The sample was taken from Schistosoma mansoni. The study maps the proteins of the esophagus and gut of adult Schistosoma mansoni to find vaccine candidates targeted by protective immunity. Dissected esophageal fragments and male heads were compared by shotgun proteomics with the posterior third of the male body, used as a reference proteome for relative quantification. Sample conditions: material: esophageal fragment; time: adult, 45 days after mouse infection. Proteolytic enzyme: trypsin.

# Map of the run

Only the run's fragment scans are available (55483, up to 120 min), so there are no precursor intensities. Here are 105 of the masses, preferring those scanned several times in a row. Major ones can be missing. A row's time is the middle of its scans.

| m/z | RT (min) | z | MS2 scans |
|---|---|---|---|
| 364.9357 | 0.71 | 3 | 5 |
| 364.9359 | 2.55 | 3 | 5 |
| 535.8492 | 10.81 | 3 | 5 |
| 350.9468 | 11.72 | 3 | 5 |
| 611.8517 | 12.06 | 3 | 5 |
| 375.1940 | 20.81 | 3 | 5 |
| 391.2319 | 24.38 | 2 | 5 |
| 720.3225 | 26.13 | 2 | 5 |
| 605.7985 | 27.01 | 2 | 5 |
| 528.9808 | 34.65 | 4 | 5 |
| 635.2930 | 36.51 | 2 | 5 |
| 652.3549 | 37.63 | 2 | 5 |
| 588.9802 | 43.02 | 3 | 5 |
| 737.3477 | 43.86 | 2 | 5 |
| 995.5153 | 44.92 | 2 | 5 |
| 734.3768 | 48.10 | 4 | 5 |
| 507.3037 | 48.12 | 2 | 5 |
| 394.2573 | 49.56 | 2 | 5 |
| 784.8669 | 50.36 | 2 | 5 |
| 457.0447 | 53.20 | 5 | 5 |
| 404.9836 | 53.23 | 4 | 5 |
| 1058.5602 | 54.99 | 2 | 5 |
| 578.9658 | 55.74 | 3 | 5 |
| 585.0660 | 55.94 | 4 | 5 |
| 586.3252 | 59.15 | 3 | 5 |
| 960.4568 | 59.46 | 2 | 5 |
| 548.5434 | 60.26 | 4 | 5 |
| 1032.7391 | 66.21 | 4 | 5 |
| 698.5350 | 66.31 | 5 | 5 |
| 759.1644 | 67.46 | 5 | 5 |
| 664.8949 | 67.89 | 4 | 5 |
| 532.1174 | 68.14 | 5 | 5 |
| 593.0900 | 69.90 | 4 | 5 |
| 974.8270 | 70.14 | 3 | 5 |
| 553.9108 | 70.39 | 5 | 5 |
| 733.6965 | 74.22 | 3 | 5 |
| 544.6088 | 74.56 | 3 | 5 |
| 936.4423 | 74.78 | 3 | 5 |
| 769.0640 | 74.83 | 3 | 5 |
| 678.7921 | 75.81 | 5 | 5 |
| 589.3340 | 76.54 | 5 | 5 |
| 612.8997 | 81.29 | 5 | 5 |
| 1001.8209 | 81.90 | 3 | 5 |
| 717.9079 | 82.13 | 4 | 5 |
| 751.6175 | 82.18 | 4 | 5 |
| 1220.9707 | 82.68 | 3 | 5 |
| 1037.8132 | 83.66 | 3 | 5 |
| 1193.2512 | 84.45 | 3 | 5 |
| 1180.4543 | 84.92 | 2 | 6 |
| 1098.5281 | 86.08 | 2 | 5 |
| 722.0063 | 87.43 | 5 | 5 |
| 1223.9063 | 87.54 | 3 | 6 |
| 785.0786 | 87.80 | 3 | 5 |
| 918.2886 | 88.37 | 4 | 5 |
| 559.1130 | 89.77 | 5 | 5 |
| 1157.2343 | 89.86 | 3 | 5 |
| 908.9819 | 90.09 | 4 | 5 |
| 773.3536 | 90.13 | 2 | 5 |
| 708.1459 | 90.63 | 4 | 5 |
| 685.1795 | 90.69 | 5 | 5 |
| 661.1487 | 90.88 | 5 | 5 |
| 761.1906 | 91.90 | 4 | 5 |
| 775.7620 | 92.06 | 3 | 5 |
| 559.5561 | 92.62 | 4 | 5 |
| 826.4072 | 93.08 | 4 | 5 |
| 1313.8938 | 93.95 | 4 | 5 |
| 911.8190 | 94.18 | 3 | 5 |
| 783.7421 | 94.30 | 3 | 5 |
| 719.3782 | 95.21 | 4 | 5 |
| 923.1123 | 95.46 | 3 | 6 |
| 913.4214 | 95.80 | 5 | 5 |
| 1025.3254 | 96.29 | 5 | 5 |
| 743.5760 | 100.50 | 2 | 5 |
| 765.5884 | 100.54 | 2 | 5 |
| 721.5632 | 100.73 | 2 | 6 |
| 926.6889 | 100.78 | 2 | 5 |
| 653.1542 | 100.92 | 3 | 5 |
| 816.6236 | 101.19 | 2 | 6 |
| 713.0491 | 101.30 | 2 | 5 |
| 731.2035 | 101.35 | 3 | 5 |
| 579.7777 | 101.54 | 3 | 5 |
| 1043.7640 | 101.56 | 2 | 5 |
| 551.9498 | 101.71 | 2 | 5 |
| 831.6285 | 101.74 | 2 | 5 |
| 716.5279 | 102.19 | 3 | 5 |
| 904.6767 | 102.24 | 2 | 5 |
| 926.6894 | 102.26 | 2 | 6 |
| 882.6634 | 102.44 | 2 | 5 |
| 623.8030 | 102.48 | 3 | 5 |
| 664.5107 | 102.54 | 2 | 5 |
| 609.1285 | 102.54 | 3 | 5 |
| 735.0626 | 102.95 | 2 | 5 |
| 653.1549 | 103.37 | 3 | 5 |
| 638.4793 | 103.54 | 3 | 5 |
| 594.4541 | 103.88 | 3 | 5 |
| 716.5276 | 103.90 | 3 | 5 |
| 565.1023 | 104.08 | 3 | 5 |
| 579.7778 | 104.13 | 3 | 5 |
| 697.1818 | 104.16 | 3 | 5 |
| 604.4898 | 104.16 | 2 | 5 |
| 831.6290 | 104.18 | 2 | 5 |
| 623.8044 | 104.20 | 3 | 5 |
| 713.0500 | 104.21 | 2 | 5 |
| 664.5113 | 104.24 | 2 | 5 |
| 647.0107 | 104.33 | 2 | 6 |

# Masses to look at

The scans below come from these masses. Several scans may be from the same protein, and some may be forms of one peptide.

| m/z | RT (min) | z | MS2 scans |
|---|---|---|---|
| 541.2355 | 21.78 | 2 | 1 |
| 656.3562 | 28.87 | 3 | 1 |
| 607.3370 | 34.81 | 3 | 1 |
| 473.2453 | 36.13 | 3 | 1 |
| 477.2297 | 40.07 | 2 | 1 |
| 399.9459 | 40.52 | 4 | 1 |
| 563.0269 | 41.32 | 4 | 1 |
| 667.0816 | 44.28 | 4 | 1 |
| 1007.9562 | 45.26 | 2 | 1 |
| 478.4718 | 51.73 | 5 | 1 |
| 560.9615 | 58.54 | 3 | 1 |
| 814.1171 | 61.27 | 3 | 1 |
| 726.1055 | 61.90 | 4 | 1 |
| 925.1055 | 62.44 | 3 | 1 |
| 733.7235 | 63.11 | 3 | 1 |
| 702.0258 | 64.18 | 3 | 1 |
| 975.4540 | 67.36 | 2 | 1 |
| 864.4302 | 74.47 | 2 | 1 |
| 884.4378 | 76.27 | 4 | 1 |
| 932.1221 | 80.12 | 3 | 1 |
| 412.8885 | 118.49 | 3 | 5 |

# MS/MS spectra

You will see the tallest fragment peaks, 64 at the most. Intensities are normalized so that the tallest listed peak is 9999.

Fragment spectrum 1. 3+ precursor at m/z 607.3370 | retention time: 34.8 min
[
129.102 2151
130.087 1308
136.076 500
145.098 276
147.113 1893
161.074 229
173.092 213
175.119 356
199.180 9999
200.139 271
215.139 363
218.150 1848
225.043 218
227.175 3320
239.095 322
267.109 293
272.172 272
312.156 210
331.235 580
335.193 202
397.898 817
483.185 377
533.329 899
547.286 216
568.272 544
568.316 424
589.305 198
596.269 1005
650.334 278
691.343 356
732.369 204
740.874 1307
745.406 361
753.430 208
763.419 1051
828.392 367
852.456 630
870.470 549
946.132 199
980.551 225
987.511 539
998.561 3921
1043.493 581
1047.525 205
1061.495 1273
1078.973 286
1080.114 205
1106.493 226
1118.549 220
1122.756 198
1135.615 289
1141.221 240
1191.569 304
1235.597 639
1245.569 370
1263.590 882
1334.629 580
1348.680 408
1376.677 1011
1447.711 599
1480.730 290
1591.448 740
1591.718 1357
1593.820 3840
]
Fragment matches: 199.180 is a2, 998.561 is y9, 1593.820 is y14, 227.175 is b2, 129.102 is y1-H2O, 147.113 is y1, 218.150 is y2, 130.087 is y1-NH3, 740.874 is y13++, 533.329 is y5, 331.235 is y3, 568.316 is y10++, 483.185 is TDEH internal, 215.139 is IT internal, 745.406 is y7, 267.109 is EH internal, 1480.730 is y13, 1135.615 is y10, 200.139 is y2-H2O, 980.551 is y9-H2O, 732.369 is y13-NH3++
Match: IIITDEHPRPDTTLAK
Posterior probability: 99%

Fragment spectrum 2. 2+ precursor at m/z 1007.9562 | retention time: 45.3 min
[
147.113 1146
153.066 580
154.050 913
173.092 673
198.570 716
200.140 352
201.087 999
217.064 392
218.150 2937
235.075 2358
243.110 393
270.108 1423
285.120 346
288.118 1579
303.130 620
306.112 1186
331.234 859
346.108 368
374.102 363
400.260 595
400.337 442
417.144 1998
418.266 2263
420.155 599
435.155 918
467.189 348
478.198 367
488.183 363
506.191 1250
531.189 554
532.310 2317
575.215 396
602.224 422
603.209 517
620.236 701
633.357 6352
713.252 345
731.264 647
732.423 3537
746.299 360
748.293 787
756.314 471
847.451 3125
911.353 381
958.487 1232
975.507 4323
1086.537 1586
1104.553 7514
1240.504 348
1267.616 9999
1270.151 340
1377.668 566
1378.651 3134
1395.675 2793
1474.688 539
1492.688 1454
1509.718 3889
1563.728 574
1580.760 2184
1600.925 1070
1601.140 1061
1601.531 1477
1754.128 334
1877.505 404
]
Fragment matches: 1267.616 is y11, 1104.553 is y10, 633.357 is y6, 975.507 is y9, 1509.718 is y13, 732.423 is y7, 1378.651 is y12-NH3, 847.451 is y8, 218.150 is y2, 1395.675 is y12, 235.075 is SM[Oxidation] internal, 532.310 is y5, 418.266 is y4, 1580.760 is y14, 417.144 is b4-H2O, 1086.537 is y10-H2O, 288.118 is b3, 1492.688 is y13-NH3, 270.108 is b3-H2O, 506.191 is b5, 958.487 is y9-NH3, 306.112 is SM[Oxidation]A internal, 147.113 is y1, 201.087 is b2, 435.155 is b4, 331.234 is y3, 748.293 is b7, 620.236 is b6, 173.092 is a2, 731.264 is b7-NH3, 303.130 is TNS internal, 420.155 is SM[Oxidation]AN internal, 1563.728 is y14-NH3, 1377.668 is y12-H2O, 603.209 is b6-NH3, 602.224 is b6-H2O, 243.110 is NQ internal, 217.064 is SM[Oxidation]-H2O internal, 911.353 is b8, 478.198 is a5, 488.183 is b5-H2O, 200.140 is y2-H2O, 285.120 is TNS-H2O internal
Match: AESM[Oxidation]ANQYEQDVTNSIAK
Posterior probability: 99%

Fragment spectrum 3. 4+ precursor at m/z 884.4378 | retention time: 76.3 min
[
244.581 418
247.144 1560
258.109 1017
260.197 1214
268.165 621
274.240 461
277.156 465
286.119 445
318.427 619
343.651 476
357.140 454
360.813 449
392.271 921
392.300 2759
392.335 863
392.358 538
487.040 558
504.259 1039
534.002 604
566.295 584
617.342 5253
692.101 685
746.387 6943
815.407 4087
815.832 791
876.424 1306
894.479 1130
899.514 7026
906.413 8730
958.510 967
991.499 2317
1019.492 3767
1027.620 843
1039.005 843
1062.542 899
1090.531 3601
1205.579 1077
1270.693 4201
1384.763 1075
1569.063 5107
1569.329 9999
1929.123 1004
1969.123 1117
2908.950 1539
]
Fragment matches: 906.413 is b7, 899.514 is y8, 746.387 is b6, 617.342 is b5, 1270.693 is y11, 1019.492 is b8, 1090.531 is b9, 991.499 is a8, 260.197 is y2, 894.479 is y16++, 504.259 is b4, 258.109 is GEA internal, 1062.542 is a9, 1027.620 is y9
Match: RAEFIEC[Carbamidomethyl]LANADDEIGEAFLNEKPLTQAELK
Posterior probability: 90%

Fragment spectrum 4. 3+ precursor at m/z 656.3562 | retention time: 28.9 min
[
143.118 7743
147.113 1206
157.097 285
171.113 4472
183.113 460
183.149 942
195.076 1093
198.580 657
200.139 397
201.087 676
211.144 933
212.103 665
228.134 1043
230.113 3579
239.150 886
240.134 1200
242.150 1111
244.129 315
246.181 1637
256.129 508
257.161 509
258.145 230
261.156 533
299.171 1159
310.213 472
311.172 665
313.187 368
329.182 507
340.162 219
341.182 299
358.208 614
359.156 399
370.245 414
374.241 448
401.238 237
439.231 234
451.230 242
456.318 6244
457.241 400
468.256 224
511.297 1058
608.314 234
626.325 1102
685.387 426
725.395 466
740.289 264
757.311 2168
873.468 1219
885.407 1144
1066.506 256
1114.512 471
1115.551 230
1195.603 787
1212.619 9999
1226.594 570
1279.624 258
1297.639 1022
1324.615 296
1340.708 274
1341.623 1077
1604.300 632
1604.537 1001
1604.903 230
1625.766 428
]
Fragment matches: 1212.619 is y11, 143.118 is a2, 456.318 is y4, 171.113 is b2, 230.113 is TQ internal, 246.181 is y2, 873.468 is y8, 147.113 is y1, 240.134 is GVT-H2O internal, 299.171 is b4, 242.150 is b3, 228.134 is VAG internal, 183.149 is PI-CO internal, 211.144 is PI internal, 1195.603 is y11-NH3, 212.103 is PN internal, 311.172 is VTQ-H2O internal, 358.208 is TQK internal, 257.161 is QK internal, 329.182 is VTQ internal, 310.213 is PIV internal, 685.387 is y6, 157.097 is GV internal, 1340.708 is y12, 258.145 is GVT internal, 468.256 is QKPN internal, 340.162 is PNQ internal
Match: AVAGVTQKPNQSTNDPIVK
Posterior probability: 99%

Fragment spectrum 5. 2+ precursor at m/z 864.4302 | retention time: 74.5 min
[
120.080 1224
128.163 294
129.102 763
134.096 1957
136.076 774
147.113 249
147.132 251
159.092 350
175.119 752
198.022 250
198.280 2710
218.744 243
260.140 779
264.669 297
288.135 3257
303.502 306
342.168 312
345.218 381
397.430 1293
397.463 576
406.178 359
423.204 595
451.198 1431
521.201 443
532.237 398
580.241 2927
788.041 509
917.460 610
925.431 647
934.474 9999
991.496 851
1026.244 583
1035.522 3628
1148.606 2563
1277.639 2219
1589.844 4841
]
Fragment matches: no ion series assigned
Match: unidentified

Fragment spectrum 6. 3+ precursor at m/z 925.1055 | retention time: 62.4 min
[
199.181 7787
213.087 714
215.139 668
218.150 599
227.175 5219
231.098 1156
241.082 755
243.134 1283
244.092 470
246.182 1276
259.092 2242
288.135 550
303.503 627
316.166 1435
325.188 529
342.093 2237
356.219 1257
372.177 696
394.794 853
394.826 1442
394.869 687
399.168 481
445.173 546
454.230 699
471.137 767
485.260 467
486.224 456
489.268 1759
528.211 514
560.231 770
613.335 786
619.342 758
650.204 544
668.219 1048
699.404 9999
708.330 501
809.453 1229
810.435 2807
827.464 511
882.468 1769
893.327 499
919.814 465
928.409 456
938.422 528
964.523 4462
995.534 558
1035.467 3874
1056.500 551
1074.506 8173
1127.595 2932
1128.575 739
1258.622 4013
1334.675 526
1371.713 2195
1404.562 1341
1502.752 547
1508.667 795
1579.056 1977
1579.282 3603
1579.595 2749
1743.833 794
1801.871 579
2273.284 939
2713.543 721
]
Fragment matches: 699.404 is y6, 199.181 is a2, 227.175 is b2, 964.523 is y8, 1258.622 is y10, 1127.595 is y9, 810.435 is y7-NH3, 259.092 is EE internal, 1371.713 is y11, 489.268 is y4, 243.134 is LE internal, 246.182 is y2, 356.219 is b3, 809.453 is y7-H2O, 231.098 is TE internal, 1743.833 is y14, 560.231 is MYHQ internal, 241.082 is EE-H2O internal, 213.087 is TE-H2O internal, 454.230 is PINE internal, 372.177 is LEE internal, 215.139 is LE-CO internal, 288.135 is WT internal, 445.173 is EEW internal, 325.188 is PIN internal, 827.464 is y7, 244.092 is NE internal, 485.260 is b4, 486.224 is DEQL internal
Match: LLEEWTEEDEQLMYHQPINEVK
Posterior probability: 99%

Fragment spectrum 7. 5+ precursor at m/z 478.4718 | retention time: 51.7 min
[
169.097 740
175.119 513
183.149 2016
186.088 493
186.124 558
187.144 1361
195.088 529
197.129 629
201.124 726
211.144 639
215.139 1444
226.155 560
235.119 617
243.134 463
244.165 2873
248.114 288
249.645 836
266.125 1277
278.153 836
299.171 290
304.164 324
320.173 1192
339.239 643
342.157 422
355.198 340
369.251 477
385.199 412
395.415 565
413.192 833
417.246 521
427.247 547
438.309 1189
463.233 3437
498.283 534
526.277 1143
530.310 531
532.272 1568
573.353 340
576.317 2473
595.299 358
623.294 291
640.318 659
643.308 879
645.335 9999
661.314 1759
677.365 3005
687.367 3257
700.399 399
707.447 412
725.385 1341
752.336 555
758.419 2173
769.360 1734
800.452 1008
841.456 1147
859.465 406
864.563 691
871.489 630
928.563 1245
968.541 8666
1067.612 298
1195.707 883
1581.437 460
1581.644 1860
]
Fragment matches: 968.541 is y9, 687.367 is y6, 244.165 is y2, 769.360 is b7, 266.125 is b3, 438.309 is PIKV internal, 526.277 is b5, 800.452 is y7, 1195.707 is y11, 413.192 is b4, 640.318 is b6, 339.239 is PIK internal, 871.489 is y8, 226.155 is y2-H2O, 752.336 is b7-NH3, 427.247 is y8-H2O++, 498.283 is a5, 342.157 is GHF internal, 385.199 is a4, 355.198 is y3-H2O, 1067.612 is y10, 623.294 is b6-NH3, 248.114 is b3-H2O
Match: AGHFINEITPIKVPAIGKEEPK
Posterior probability: 99%

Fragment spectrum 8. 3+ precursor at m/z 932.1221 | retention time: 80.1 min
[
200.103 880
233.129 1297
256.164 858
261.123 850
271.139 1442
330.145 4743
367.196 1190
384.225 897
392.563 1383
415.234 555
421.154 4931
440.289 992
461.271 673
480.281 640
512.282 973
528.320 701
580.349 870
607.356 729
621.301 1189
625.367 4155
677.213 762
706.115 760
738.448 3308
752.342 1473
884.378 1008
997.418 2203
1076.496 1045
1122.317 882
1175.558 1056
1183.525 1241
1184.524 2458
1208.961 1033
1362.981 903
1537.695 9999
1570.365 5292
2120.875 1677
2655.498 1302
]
Fragment matches: 1537.695 is y14, 421.154 is PYC[Carbamidomethyl] internal, 625.367 is b7, 738.448 is b8, 997.418 is y9, 752.342 is y7, 271.139 is b3, 233.129 is PY-CO internal, 1183.525 is y11, 367.196 is b4-NH3, 621.301 is y6, 1076.496 is y19-H2O++, 384.225 is b4, 200.103 is b2, 256.164 is AAI internal, 261.123 is PY internal, 607.356 is b7-H2O, 461.271 is y5, 480.281 is b5-NH3
Match: QAAILAGIPYC[Carbamidomethyl]VPAWSVNMMC[Carbamidomethyl]GSGLK
Posterior probability: 90%

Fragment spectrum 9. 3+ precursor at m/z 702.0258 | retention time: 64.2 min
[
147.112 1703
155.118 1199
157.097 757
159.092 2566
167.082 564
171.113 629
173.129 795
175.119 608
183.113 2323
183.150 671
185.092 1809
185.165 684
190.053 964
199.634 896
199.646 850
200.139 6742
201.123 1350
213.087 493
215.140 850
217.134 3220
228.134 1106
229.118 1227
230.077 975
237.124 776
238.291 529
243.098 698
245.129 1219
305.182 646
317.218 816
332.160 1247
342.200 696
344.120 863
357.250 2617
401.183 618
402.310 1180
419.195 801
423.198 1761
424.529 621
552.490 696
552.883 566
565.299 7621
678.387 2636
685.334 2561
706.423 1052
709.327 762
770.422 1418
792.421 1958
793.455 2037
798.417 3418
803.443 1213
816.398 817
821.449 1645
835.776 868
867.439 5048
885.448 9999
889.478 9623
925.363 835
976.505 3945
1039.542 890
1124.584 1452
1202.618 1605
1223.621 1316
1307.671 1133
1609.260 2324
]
Fragment matches: 885.448 is b9-NH3, 889.478 is y7, 565.299 is y4, 678.387 is y5, 792.421 is y6, 1202.618 is y10, 171.113 is b2, 175.119 is y1
Match: VASQQLSTSESPPNLNYIR
Posterior probability: 90%

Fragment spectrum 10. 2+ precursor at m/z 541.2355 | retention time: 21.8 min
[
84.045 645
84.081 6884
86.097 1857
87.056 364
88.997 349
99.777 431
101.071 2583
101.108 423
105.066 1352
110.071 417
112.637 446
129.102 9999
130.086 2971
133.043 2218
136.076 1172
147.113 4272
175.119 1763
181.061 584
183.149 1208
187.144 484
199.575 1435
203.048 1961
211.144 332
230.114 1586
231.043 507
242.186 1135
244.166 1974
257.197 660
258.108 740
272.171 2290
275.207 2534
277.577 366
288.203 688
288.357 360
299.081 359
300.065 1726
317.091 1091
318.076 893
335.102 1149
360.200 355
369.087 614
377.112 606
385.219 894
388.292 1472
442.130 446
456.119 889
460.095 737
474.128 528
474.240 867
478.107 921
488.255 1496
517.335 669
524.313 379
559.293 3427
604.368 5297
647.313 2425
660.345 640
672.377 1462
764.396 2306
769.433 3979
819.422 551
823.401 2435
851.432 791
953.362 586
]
Fragment matches: 129.102 is y1-H2O, 84.081 is imm K-NH3, 604.368 is y5, 147.113 is y1, 130.086 is y1-NH3, 275.207 is y2, 764.396 is y6, 133.043 is imm C(cam), 203.048 is a2, 86.097 is imm L/I, 300.065 is b3-H2O, 388.292 is y3, 335.102 is SSC[Carbamidomethyl] internal, 317.091 is SSC[Carbamidomethyl]-H2O internal, 478.107 is b4, 318.076 is b3, 851.432 is y7, 460.095 is b4-H2O, 517.335 is y4, 257.197 is y2-H2O, 84.045 is imm E-H2O, 377.112 is C[Carbamidomethyl]SE internal, 231.043 is b2, 101.108 is imm K
Match: C[Pyro-carbamidomethyl]SSC[Carbamidomethyl]SELKK
Posterior probability: 75%

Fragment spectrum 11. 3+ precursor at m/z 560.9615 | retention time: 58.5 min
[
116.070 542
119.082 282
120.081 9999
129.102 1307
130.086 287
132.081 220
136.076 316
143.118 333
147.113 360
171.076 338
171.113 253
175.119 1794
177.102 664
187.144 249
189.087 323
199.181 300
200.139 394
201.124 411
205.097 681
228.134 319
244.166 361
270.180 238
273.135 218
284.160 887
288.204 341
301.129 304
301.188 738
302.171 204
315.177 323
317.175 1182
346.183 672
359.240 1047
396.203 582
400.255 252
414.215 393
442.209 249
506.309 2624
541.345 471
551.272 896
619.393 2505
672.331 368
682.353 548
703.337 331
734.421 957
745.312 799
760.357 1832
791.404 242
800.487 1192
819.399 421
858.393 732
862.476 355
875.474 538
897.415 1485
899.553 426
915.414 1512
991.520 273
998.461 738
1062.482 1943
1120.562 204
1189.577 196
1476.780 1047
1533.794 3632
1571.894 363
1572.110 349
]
Fragment matches: 120.081 is imm F, 1533.794 is y13, 506.309 is y4, 619.393 is y5, 1062.482 is b9, 175.119 is y1, 359.240 is y3, 1476.780 is y12, 734.421 is y6, 205.097 is b2, 177.102 is a2, 682.353 is y11++, 819.399 is b7, 201.124 is IS internal, 862.476 is y7, 288.204 is y2, 143.118 is GI-CO internal, 991.520 is y8, 171.113 is GI internal, 791.404 is a7, 1120.562 is y9
Match: FGISREEQDLFALR
Posterior probability: 99%

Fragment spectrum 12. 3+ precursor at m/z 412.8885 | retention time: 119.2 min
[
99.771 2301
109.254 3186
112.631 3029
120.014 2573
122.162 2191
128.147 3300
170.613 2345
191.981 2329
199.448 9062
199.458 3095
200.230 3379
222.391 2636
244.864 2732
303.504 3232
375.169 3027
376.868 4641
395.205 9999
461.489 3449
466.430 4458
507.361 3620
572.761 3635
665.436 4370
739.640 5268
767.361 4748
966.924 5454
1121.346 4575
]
Fragment matches: no ion series assigned
Match: no confident match

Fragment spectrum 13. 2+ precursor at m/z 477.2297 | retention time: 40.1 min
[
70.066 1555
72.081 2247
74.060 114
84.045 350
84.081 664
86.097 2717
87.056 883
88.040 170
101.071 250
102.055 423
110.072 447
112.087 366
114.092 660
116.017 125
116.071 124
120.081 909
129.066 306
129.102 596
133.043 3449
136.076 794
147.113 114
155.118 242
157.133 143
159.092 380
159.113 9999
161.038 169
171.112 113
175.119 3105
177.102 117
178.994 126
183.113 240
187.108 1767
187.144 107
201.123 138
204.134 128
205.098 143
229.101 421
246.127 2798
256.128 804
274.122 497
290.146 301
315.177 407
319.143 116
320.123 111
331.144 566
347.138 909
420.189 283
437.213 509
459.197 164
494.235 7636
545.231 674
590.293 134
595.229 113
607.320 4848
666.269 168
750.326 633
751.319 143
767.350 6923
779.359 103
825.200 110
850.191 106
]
Fragment matches: 159.113 is a2, 494.235 is y4, 767.350 is y6, 607.320 is y5, 133.043 is imm C(cam), 175.119 is y1, 246.127 is C[Carbamidomethyl]L-CO internal, 86.097 is imm L/I, 72.081 is imm V, 187.108 is b2, 120.081 is imm F, 347.138 is b3, 750.326 is y6-NH3, 331.144 is C[Carbamidomethyl]LG internal, 437.213 is y3, 274.122 is C[Carbamidomethyl]L internal, 112.087 is imm R-NH3, 290.146 is y2, 420.189 is y3-NH3, 88.040 is imm D, 205.098 is GF internal, 590.293 is y5-NH3, 177.102 is GF-CO internal, 319.143 is a3, 171.112 is LG internal, 320.123 is GFD internal
Match: SVC[Carbamidomethyl]LGFDR
Posterior probability: 99%

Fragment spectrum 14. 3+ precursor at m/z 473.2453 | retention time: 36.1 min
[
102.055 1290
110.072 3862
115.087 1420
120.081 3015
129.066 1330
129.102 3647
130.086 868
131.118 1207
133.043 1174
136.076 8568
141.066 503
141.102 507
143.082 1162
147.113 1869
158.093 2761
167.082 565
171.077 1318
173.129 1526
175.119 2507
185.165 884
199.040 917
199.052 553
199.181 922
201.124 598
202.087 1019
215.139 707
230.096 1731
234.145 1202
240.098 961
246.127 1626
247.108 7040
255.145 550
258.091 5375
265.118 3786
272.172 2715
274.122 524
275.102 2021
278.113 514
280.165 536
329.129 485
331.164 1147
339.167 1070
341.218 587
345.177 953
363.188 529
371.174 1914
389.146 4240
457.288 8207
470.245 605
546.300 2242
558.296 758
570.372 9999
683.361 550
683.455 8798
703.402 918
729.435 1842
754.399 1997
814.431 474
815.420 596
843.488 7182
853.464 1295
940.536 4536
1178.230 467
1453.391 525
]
Fragment matches: 570.372 is y5, 683.455 is y6, 136.076 is imm Y, 457.288 is y4, 843.488 is y7, 258.091 is PC[Carbamidomethyl] internal, 940.536 is y8, 389.146 is b3-H2O, 265.118 is a2, 158.093 is y1-NH3, 272.172 is y2, 175.119 is y1, 275.102 is b2-H2O, 371.174 is PC[Carbamidomethyl]I internal, 230.096 is PC[Carbamidomethyl]-CO internal, 246.127 is C[Carbamidomethyl]I-CO internal, 102.055 is a1, 133.043 is imm C(cam), 255.145 is y2-NH3, 274.122 is C[Carbamidomethyl]I internal, 278.113 is YN internal, 329.129 is APC[Carbamidomethyl] internal
Match: EYNAPC[Carbamidomethyl]ILGKPR
Posterior probability: 99%

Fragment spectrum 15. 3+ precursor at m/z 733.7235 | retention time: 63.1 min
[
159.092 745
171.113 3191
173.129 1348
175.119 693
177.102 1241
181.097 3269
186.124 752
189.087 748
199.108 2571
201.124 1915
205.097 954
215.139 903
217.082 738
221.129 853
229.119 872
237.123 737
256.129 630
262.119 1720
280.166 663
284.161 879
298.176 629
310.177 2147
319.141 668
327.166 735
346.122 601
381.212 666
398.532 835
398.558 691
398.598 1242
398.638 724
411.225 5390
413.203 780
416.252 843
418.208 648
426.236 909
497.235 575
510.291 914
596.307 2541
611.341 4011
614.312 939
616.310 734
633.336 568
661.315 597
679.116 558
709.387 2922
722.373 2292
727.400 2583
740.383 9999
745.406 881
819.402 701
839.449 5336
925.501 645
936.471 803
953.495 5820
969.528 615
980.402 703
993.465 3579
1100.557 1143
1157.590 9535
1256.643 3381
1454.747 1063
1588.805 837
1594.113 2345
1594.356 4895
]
Fragment matches: 740.383 is y6, 1157.590 is y10, 953.495 is y8, 411.225 is y3, 839.449 is y7, 611.341 is y5, 1256.643 is y11, 181.097 is PT-H2O internal, 171.113 is b2, 727.400 is b8-H2O, 199.108 is PT internal, 722.373 is y6-H2O, 310.177 is y2, 201.124 is TV internal, 262.119 is FN internal, 173.129 is TV-CO internal, 177.102 is GF-CO internal, 1100.557 is y9, 1454.747 is y13, 205.097 is GF internal, 614.312 is b7-H2O, 510.291 is y4, 426.236 is b5-H2O, 215.139 is TI internal, 745.406 is b8, 229.119 is VE internal, 1588.805 is b16, 936.471 is y8-NH3, 189.087 is ST internal, 327.166 is b4-H2O, 616.310 is PTVGFN internal, 319.141 is GFN internal, 280.166 is PTV-H2O internal, 418.208 is VGFN internal, 925.501 is b10-H2O, 298.176 is PTV internal
Match: LGSSVSTIPTVGFNVETVTYK
Posterior probability: 99%

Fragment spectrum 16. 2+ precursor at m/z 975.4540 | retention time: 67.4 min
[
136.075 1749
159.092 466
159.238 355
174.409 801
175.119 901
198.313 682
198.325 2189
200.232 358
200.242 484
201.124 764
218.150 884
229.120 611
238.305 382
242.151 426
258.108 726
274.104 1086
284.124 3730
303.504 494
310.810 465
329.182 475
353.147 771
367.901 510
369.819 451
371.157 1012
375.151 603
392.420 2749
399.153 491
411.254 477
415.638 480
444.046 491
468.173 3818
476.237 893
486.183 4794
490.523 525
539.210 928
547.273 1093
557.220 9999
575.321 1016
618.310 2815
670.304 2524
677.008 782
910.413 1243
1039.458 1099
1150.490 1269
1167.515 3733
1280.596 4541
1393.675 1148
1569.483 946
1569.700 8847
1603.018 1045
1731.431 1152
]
Fragment matches: 557.220 is b6, 486.183 is b5, 1280.596 is y11, 468.173 is b5-H2O, 1167.515 is y10, 284.124 is b3, 618.310 is y6, 670.304 is b7, 136.075 is imm Y, 1150.490 is y10-NH3, 910.413 is y8, 1393.675 is y12, 1039.458 is y9, 547.273 is y5, 274.104 is SDA internal, 371.157 is b4, 539.210 is b6-H2O, 476.237 is y4, 218.150 is y2, 353.147 is b4-H2O, 201.124 is y2-NH3, 258.108 is QE internal, 375.151 is ATSD internal, 329.182 is y3-H2O, 242.151 is IQ internal
Match: [Gln->pyro-Glu]-QATSDALIQEYEAAEEAK
Posterior probability: 99%

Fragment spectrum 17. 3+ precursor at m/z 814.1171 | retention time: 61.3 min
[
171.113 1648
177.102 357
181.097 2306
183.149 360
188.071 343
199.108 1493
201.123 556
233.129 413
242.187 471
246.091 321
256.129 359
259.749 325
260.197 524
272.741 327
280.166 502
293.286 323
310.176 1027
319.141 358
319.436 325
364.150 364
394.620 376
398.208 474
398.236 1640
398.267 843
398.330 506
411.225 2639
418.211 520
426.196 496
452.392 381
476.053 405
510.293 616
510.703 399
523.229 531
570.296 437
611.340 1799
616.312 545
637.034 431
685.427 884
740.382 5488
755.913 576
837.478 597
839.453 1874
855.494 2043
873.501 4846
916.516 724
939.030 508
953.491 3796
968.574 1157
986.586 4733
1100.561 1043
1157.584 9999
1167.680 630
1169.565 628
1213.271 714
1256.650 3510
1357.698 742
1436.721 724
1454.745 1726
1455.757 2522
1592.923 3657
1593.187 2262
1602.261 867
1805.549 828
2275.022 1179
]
Compared with scan 15, the neutral mass is about 241.18 Da heavier. Shared peaks include scan 15's y5, y6, y7, y8, y9, y10, y11 and y13. Shifted by that mass: that scan's b8 to 986.586 (b10 here).
Fragment matches: 1157.584 is y10, 740.382 is y6, 873.501 is b9, 986.586 is b10, 953.491 is y8, 1256.650 is y11, 411.225 is y3, 1455.757 is y13 iso1, 181.097 is PT-H2O internal, 855.494 is b9-H2O, 839.453 is y7, 611.340 is y5, 1454.745 is y13, 171.113 is LG internal, 199.108 is PT internal, 968.574 is b10-H2O, 1100.561 is y9, 310.176 is y2, 685.427 is b7, 1357.698 is y12, 510.293 is y4, 201.123 is TV internal, 616.312 is PTVGFN internal, 418.211 is VGFN internal, 242.187 is b2, 570.296 is y10-H2O++, 319.141 is GFN internal
Match: LKLGSSVSTIPTVGFNVETVTYK
Posterior probability: 99%

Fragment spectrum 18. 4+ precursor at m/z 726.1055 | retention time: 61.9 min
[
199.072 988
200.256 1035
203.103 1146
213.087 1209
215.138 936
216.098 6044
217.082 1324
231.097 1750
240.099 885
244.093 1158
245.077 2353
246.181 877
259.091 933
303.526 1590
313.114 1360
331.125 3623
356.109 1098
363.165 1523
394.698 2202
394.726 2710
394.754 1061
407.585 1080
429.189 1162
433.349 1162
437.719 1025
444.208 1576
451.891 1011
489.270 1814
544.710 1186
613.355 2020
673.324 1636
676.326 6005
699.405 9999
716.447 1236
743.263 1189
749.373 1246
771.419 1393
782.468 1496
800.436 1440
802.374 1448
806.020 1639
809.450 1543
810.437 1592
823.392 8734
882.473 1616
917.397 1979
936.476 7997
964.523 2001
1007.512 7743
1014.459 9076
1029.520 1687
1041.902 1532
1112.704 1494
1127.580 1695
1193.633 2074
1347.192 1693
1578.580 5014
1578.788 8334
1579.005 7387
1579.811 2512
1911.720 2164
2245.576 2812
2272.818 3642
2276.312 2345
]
Relative to scan 6, the neutral mass is about 128.10 Da heavier. The peaks in common include that scan's y2, y4, y6, y8 and y9. Moved by the same mass: scan 6's b4 to 613.355 (b5 here).
Fragment matches: 699.405 is y6, 613.355 is b5, 964.523 is y8, 489.270 is y4, 1127.580 is y9, 1029.520 is b8, 882.473 is b7-H2O, 810.437 is y7-NH3, 809.450 is y7-H2O, 246.181 is y2
Match: KLLEEWTEEDEQLMYHQPINEVK
Posterior probability: 90%
Likely interfering peptide: SQFLQVFNNSPDETAYYR, 3+, precursor 727.01. Ions: 216.098 is b2, 363.165 is b3, 802.374 is y6, 917.397 is y7, 1014.459 is y8

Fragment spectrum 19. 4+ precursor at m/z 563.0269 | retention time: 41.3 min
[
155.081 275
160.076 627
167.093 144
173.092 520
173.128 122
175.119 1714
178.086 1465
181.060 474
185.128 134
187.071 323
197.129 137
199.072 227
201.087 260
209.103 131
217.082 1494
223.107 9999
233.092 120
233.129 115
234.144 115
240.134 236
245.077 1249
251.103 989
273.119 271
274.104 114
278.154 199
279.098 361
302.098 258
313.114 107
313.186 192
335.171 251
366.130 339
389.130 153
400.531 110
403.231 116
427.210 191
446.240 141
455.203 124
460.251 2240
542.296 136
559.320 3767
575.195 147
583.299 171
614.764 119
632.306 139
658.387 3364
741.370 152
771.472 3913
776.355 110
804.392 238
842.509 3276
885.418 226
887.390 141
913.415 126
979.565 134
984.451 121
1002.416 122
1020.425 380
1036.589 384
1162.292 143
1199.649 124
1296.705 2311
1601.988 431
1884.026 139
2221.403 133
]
Fragment matches: 223.107 is a2, 771.472 is y7, 559.320 is y5, 658.387 is y6, 842.509 is y8, 1296.705 is y12, 460.251 is y4, 175.119 is y1, 217.082 is DE-CO internal, 245.077 is DE internal, 251.103 is b2, 1036.589 is y10, 279.098 is YD internal, 366.130 is b3, 187.071 is EG internal, 273.119 is y2-NH3, 302.098 is DEG internal, 389.130 is DEGS internal, 446.240 is KPYG internal, 542.296 is y5-NH3, 185.128 is AL internal, 979.565 is y9, 209.103 is HA internal, 1199.649 is y11, 455.203 is PYGH internal, 233.092 is b2-H2O, 403.231 is y3, 274.104 is EGS internal
Match: SYDEGSGEKPYGHALVVGIDR
Posterior probability: 99%

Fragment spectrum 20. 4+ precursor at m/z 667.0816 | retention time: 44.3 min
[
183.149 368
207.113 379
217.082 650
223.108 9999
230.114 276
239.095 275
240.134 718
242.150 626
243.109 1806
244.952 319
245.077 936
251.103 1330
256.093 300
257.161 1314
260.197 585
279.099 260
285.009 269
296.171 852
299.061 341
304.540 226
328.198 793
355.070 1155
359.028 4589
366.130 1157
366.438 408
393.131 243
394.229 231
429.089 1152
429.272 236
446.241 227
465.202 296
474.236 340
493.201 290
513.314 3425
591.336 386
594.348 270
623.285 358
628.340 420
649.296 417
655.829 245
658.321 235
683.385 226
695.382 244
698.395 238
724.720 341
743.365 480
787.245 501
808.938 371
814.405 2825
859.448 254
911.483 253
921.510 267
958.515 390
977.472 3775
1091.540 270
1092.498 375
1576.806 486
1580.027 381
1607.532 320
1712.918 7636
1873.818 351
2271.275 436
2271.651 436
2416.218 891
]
Relative to scan 19, the neutral mass is about 416.22 Da heavier. Recurring here: scan 19's b2 and b3. Moved by the same mass: scan 19's y1 to 591.336 (y4 here), y12 to 1712.918 (y15 here).
Fragment matches: 223.108 is a2, 1712.918 is y15, 251.103 is b2, 366.130 is b3, 296.171 is y4++, 958.515 is y8-NH3, 591.336 is y4, 594.348 is y10++, 859.448 is y7-NH3, 698.395 is y12++, 446.241 is KPYG internal
Match: SYDEGSGEKPYGHALVVGIDRYPR
Posterior probability: 90%

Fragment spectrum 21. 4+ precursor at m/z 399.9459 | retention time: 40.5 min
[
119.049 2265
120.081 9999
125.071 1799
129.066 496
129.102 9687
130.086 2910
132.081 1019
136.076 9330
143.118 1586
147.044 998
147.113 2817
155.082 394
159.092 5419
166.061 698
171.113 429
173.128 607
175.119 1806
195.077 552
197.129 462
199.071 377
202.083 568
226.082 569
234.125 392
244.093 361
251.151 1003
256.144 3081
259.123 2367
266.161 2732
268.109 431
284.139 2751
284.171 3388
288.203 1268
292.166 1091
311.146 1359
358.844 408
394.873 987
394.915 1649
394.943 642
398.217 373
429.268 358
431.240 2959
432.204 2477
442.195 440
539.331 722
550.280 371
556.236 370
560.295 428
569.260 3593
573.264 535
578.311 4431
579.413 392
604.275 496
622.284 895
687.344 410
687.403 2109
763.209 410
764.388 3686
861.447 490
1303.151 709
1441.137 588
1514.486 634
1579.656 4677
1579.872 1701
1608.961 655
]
Fragment matches: 120.081 is imm F, 129.102 is y1-H2O, 136.076 is imm Y, 159.092 is imm W, 578.311 is y4, 764.388 is y5, 284.171 is y2, 256.144 is PW-CO internal, 431.240 is y3, 130.086 is y1-NH3, 147.113 is y1, 284.139 is PW internal, 266.161 is y2-H2O, 432.204 is FFH internal, 292.166 is b2, 622.284 is b5, 226.082 is NE-H2O internal, 202.083 is SN internal, 604.275 is b5-H2O, 861.447 is y6, 560.295 is y4-H2O, 244.093 is NE internal
Match: YKSNENPWFFHK
Posterior probability: 99%

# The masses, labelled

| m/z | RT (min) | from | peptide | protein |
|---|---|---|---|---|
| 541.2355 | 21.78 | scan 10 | C[Pyro-carbamidomethyl]SSC[Carbamidomethyl]SELKK (uncertain) | 15 kDa selenoprotein (A0A5K4FCF6), if the peptide is right |
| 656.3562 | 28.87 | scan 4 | AVAGVTQKPNQSTNDPIVK | ATP synthase subunit b (G4VJX8) |
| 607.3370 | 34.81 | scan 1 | IIITDEHPRPDTTLAK | Acetyl-CoA acetyltransferase, cytosolic (A0A5K4F2Y1) |
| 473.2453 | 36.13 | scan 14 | EYNAPC[Carbamidomethyl]ILGKPR | Elongation factor G, mitochondrial (A0A5K4F0D0) |
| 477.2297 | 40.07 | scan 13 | SVC[Carbamidomethyl]LGFDR | Acetyl-CoA acetyltransferase, cytosolic (A0A5K4F2Y1) |
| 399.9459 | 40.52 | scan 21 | YKSNENPWFFHK | Large ribosomal subunit protein eL27 (G4VF81) |
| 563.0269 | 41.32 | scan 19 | SYDEGSGEKPYGHALVVGIDR | Large ribosomal subunit protein eL27 (G4VF81) |
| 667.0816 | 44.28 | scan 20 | SYDEGSGEKPYGHALVVGIDRYPR | Large ribosomal subunit protein eL27 (G4VF81) |
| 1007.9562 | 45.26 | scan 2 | AESM[Oxidation]ANQYEQDVTNSIAK | ATP synthase subunit b (G4VJX8) |
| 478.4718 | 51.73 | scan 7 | AGHFINEITPIKVPAIGKEEPK | Acetyl-CoA acetyltransferase, cytosolic (A0A5K4F2Y1) |
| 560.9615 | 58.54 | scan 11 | FGISREEQDLFALR | Acetyl-CoA acetyltransferase, cytosolic (A0A5K4F2Y1) |
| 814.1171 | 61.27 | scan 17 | LKLGSSVSTIPTVGFNVETVTYK | ADP-ribosylation factor 6 (A0A5K4FBK7) |
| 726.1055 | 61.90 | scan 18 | KLLEEWTEEDEQLMYHQPINEVK | ATP synthase subunit b (G4VJX8) |
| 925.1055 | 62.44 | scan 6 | LLEEWTEEDEQLMYHQPINEVK | ATP synthase subunit b (G4VJX8) |
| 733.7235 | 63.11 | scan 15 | LGSSVSTIPTVGFNVETVTYK | ADP-ribosylation factor 6 (A0A5K4FBK7) |
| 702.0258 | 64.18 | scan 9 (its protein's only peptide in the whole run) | VASQQLSTSESPPNLNYIR | SP-RING-type domain-containing protein (G4VRQ1) (rests on one peptide) |
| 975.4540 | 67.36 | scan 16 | [Gln->pyro-Glu]-QATSDALIQEYEAAEEAK | Elongation factor G, mitochondrial (A0A5K4F0D0) |
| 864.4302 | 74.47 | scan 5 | unlabelled | - |
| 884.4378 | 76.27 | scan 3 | RAEFIEC[Carbamidomethyl]LANADDEIGEAFLNEKPLTQAELK | Elongation factor G, mitochondrial (A0A5K4F0D0) |
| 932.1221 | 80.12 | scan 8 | QAAILAGIPYC[Carbamidomethyl]VPAWSVNMMC[Carbamidomethyl]GSGLK | Acetyl-CoA acetyltransferase, cytosolic (A0A5K4F2Y1) |
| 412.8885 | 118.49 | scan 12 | unlabelled | - |

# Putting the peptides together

- Scans 1, 7, 8, 11 and 13: 5 peptides of Acetyl-CoA acetyltransferase, cytosolic (A0A5K4F2Y1). These scans cover residues 81-114, 195-208 and 219-256 of its 441 residues.
- Scans 2, 4, 6 and 18: 4 peptides of ATP synthase subunit b (G4VJX8). These scans cover residues 28-64 and 162-184 of its 297 residues.
- Scans 3, 14 and 16: 3 peptides of Elongation factor G, mitochondrial (A0A5K4F0D0). These scans cover residues 238-268, 497-508 and 711-728 of its 744 residues.
- Scans 15 and 17: 2 peptides of ADP-ribosylation factor 6 (A0A5K4FBK7). These scans cover residues 33-55 of its 176 residues.
- Scans 19, 20 and 21: 3 peptides of Large ribosomal subunit protein eL27 (G4VF81). These scans cover residues 35-58 and 129-140 of its 143 residues.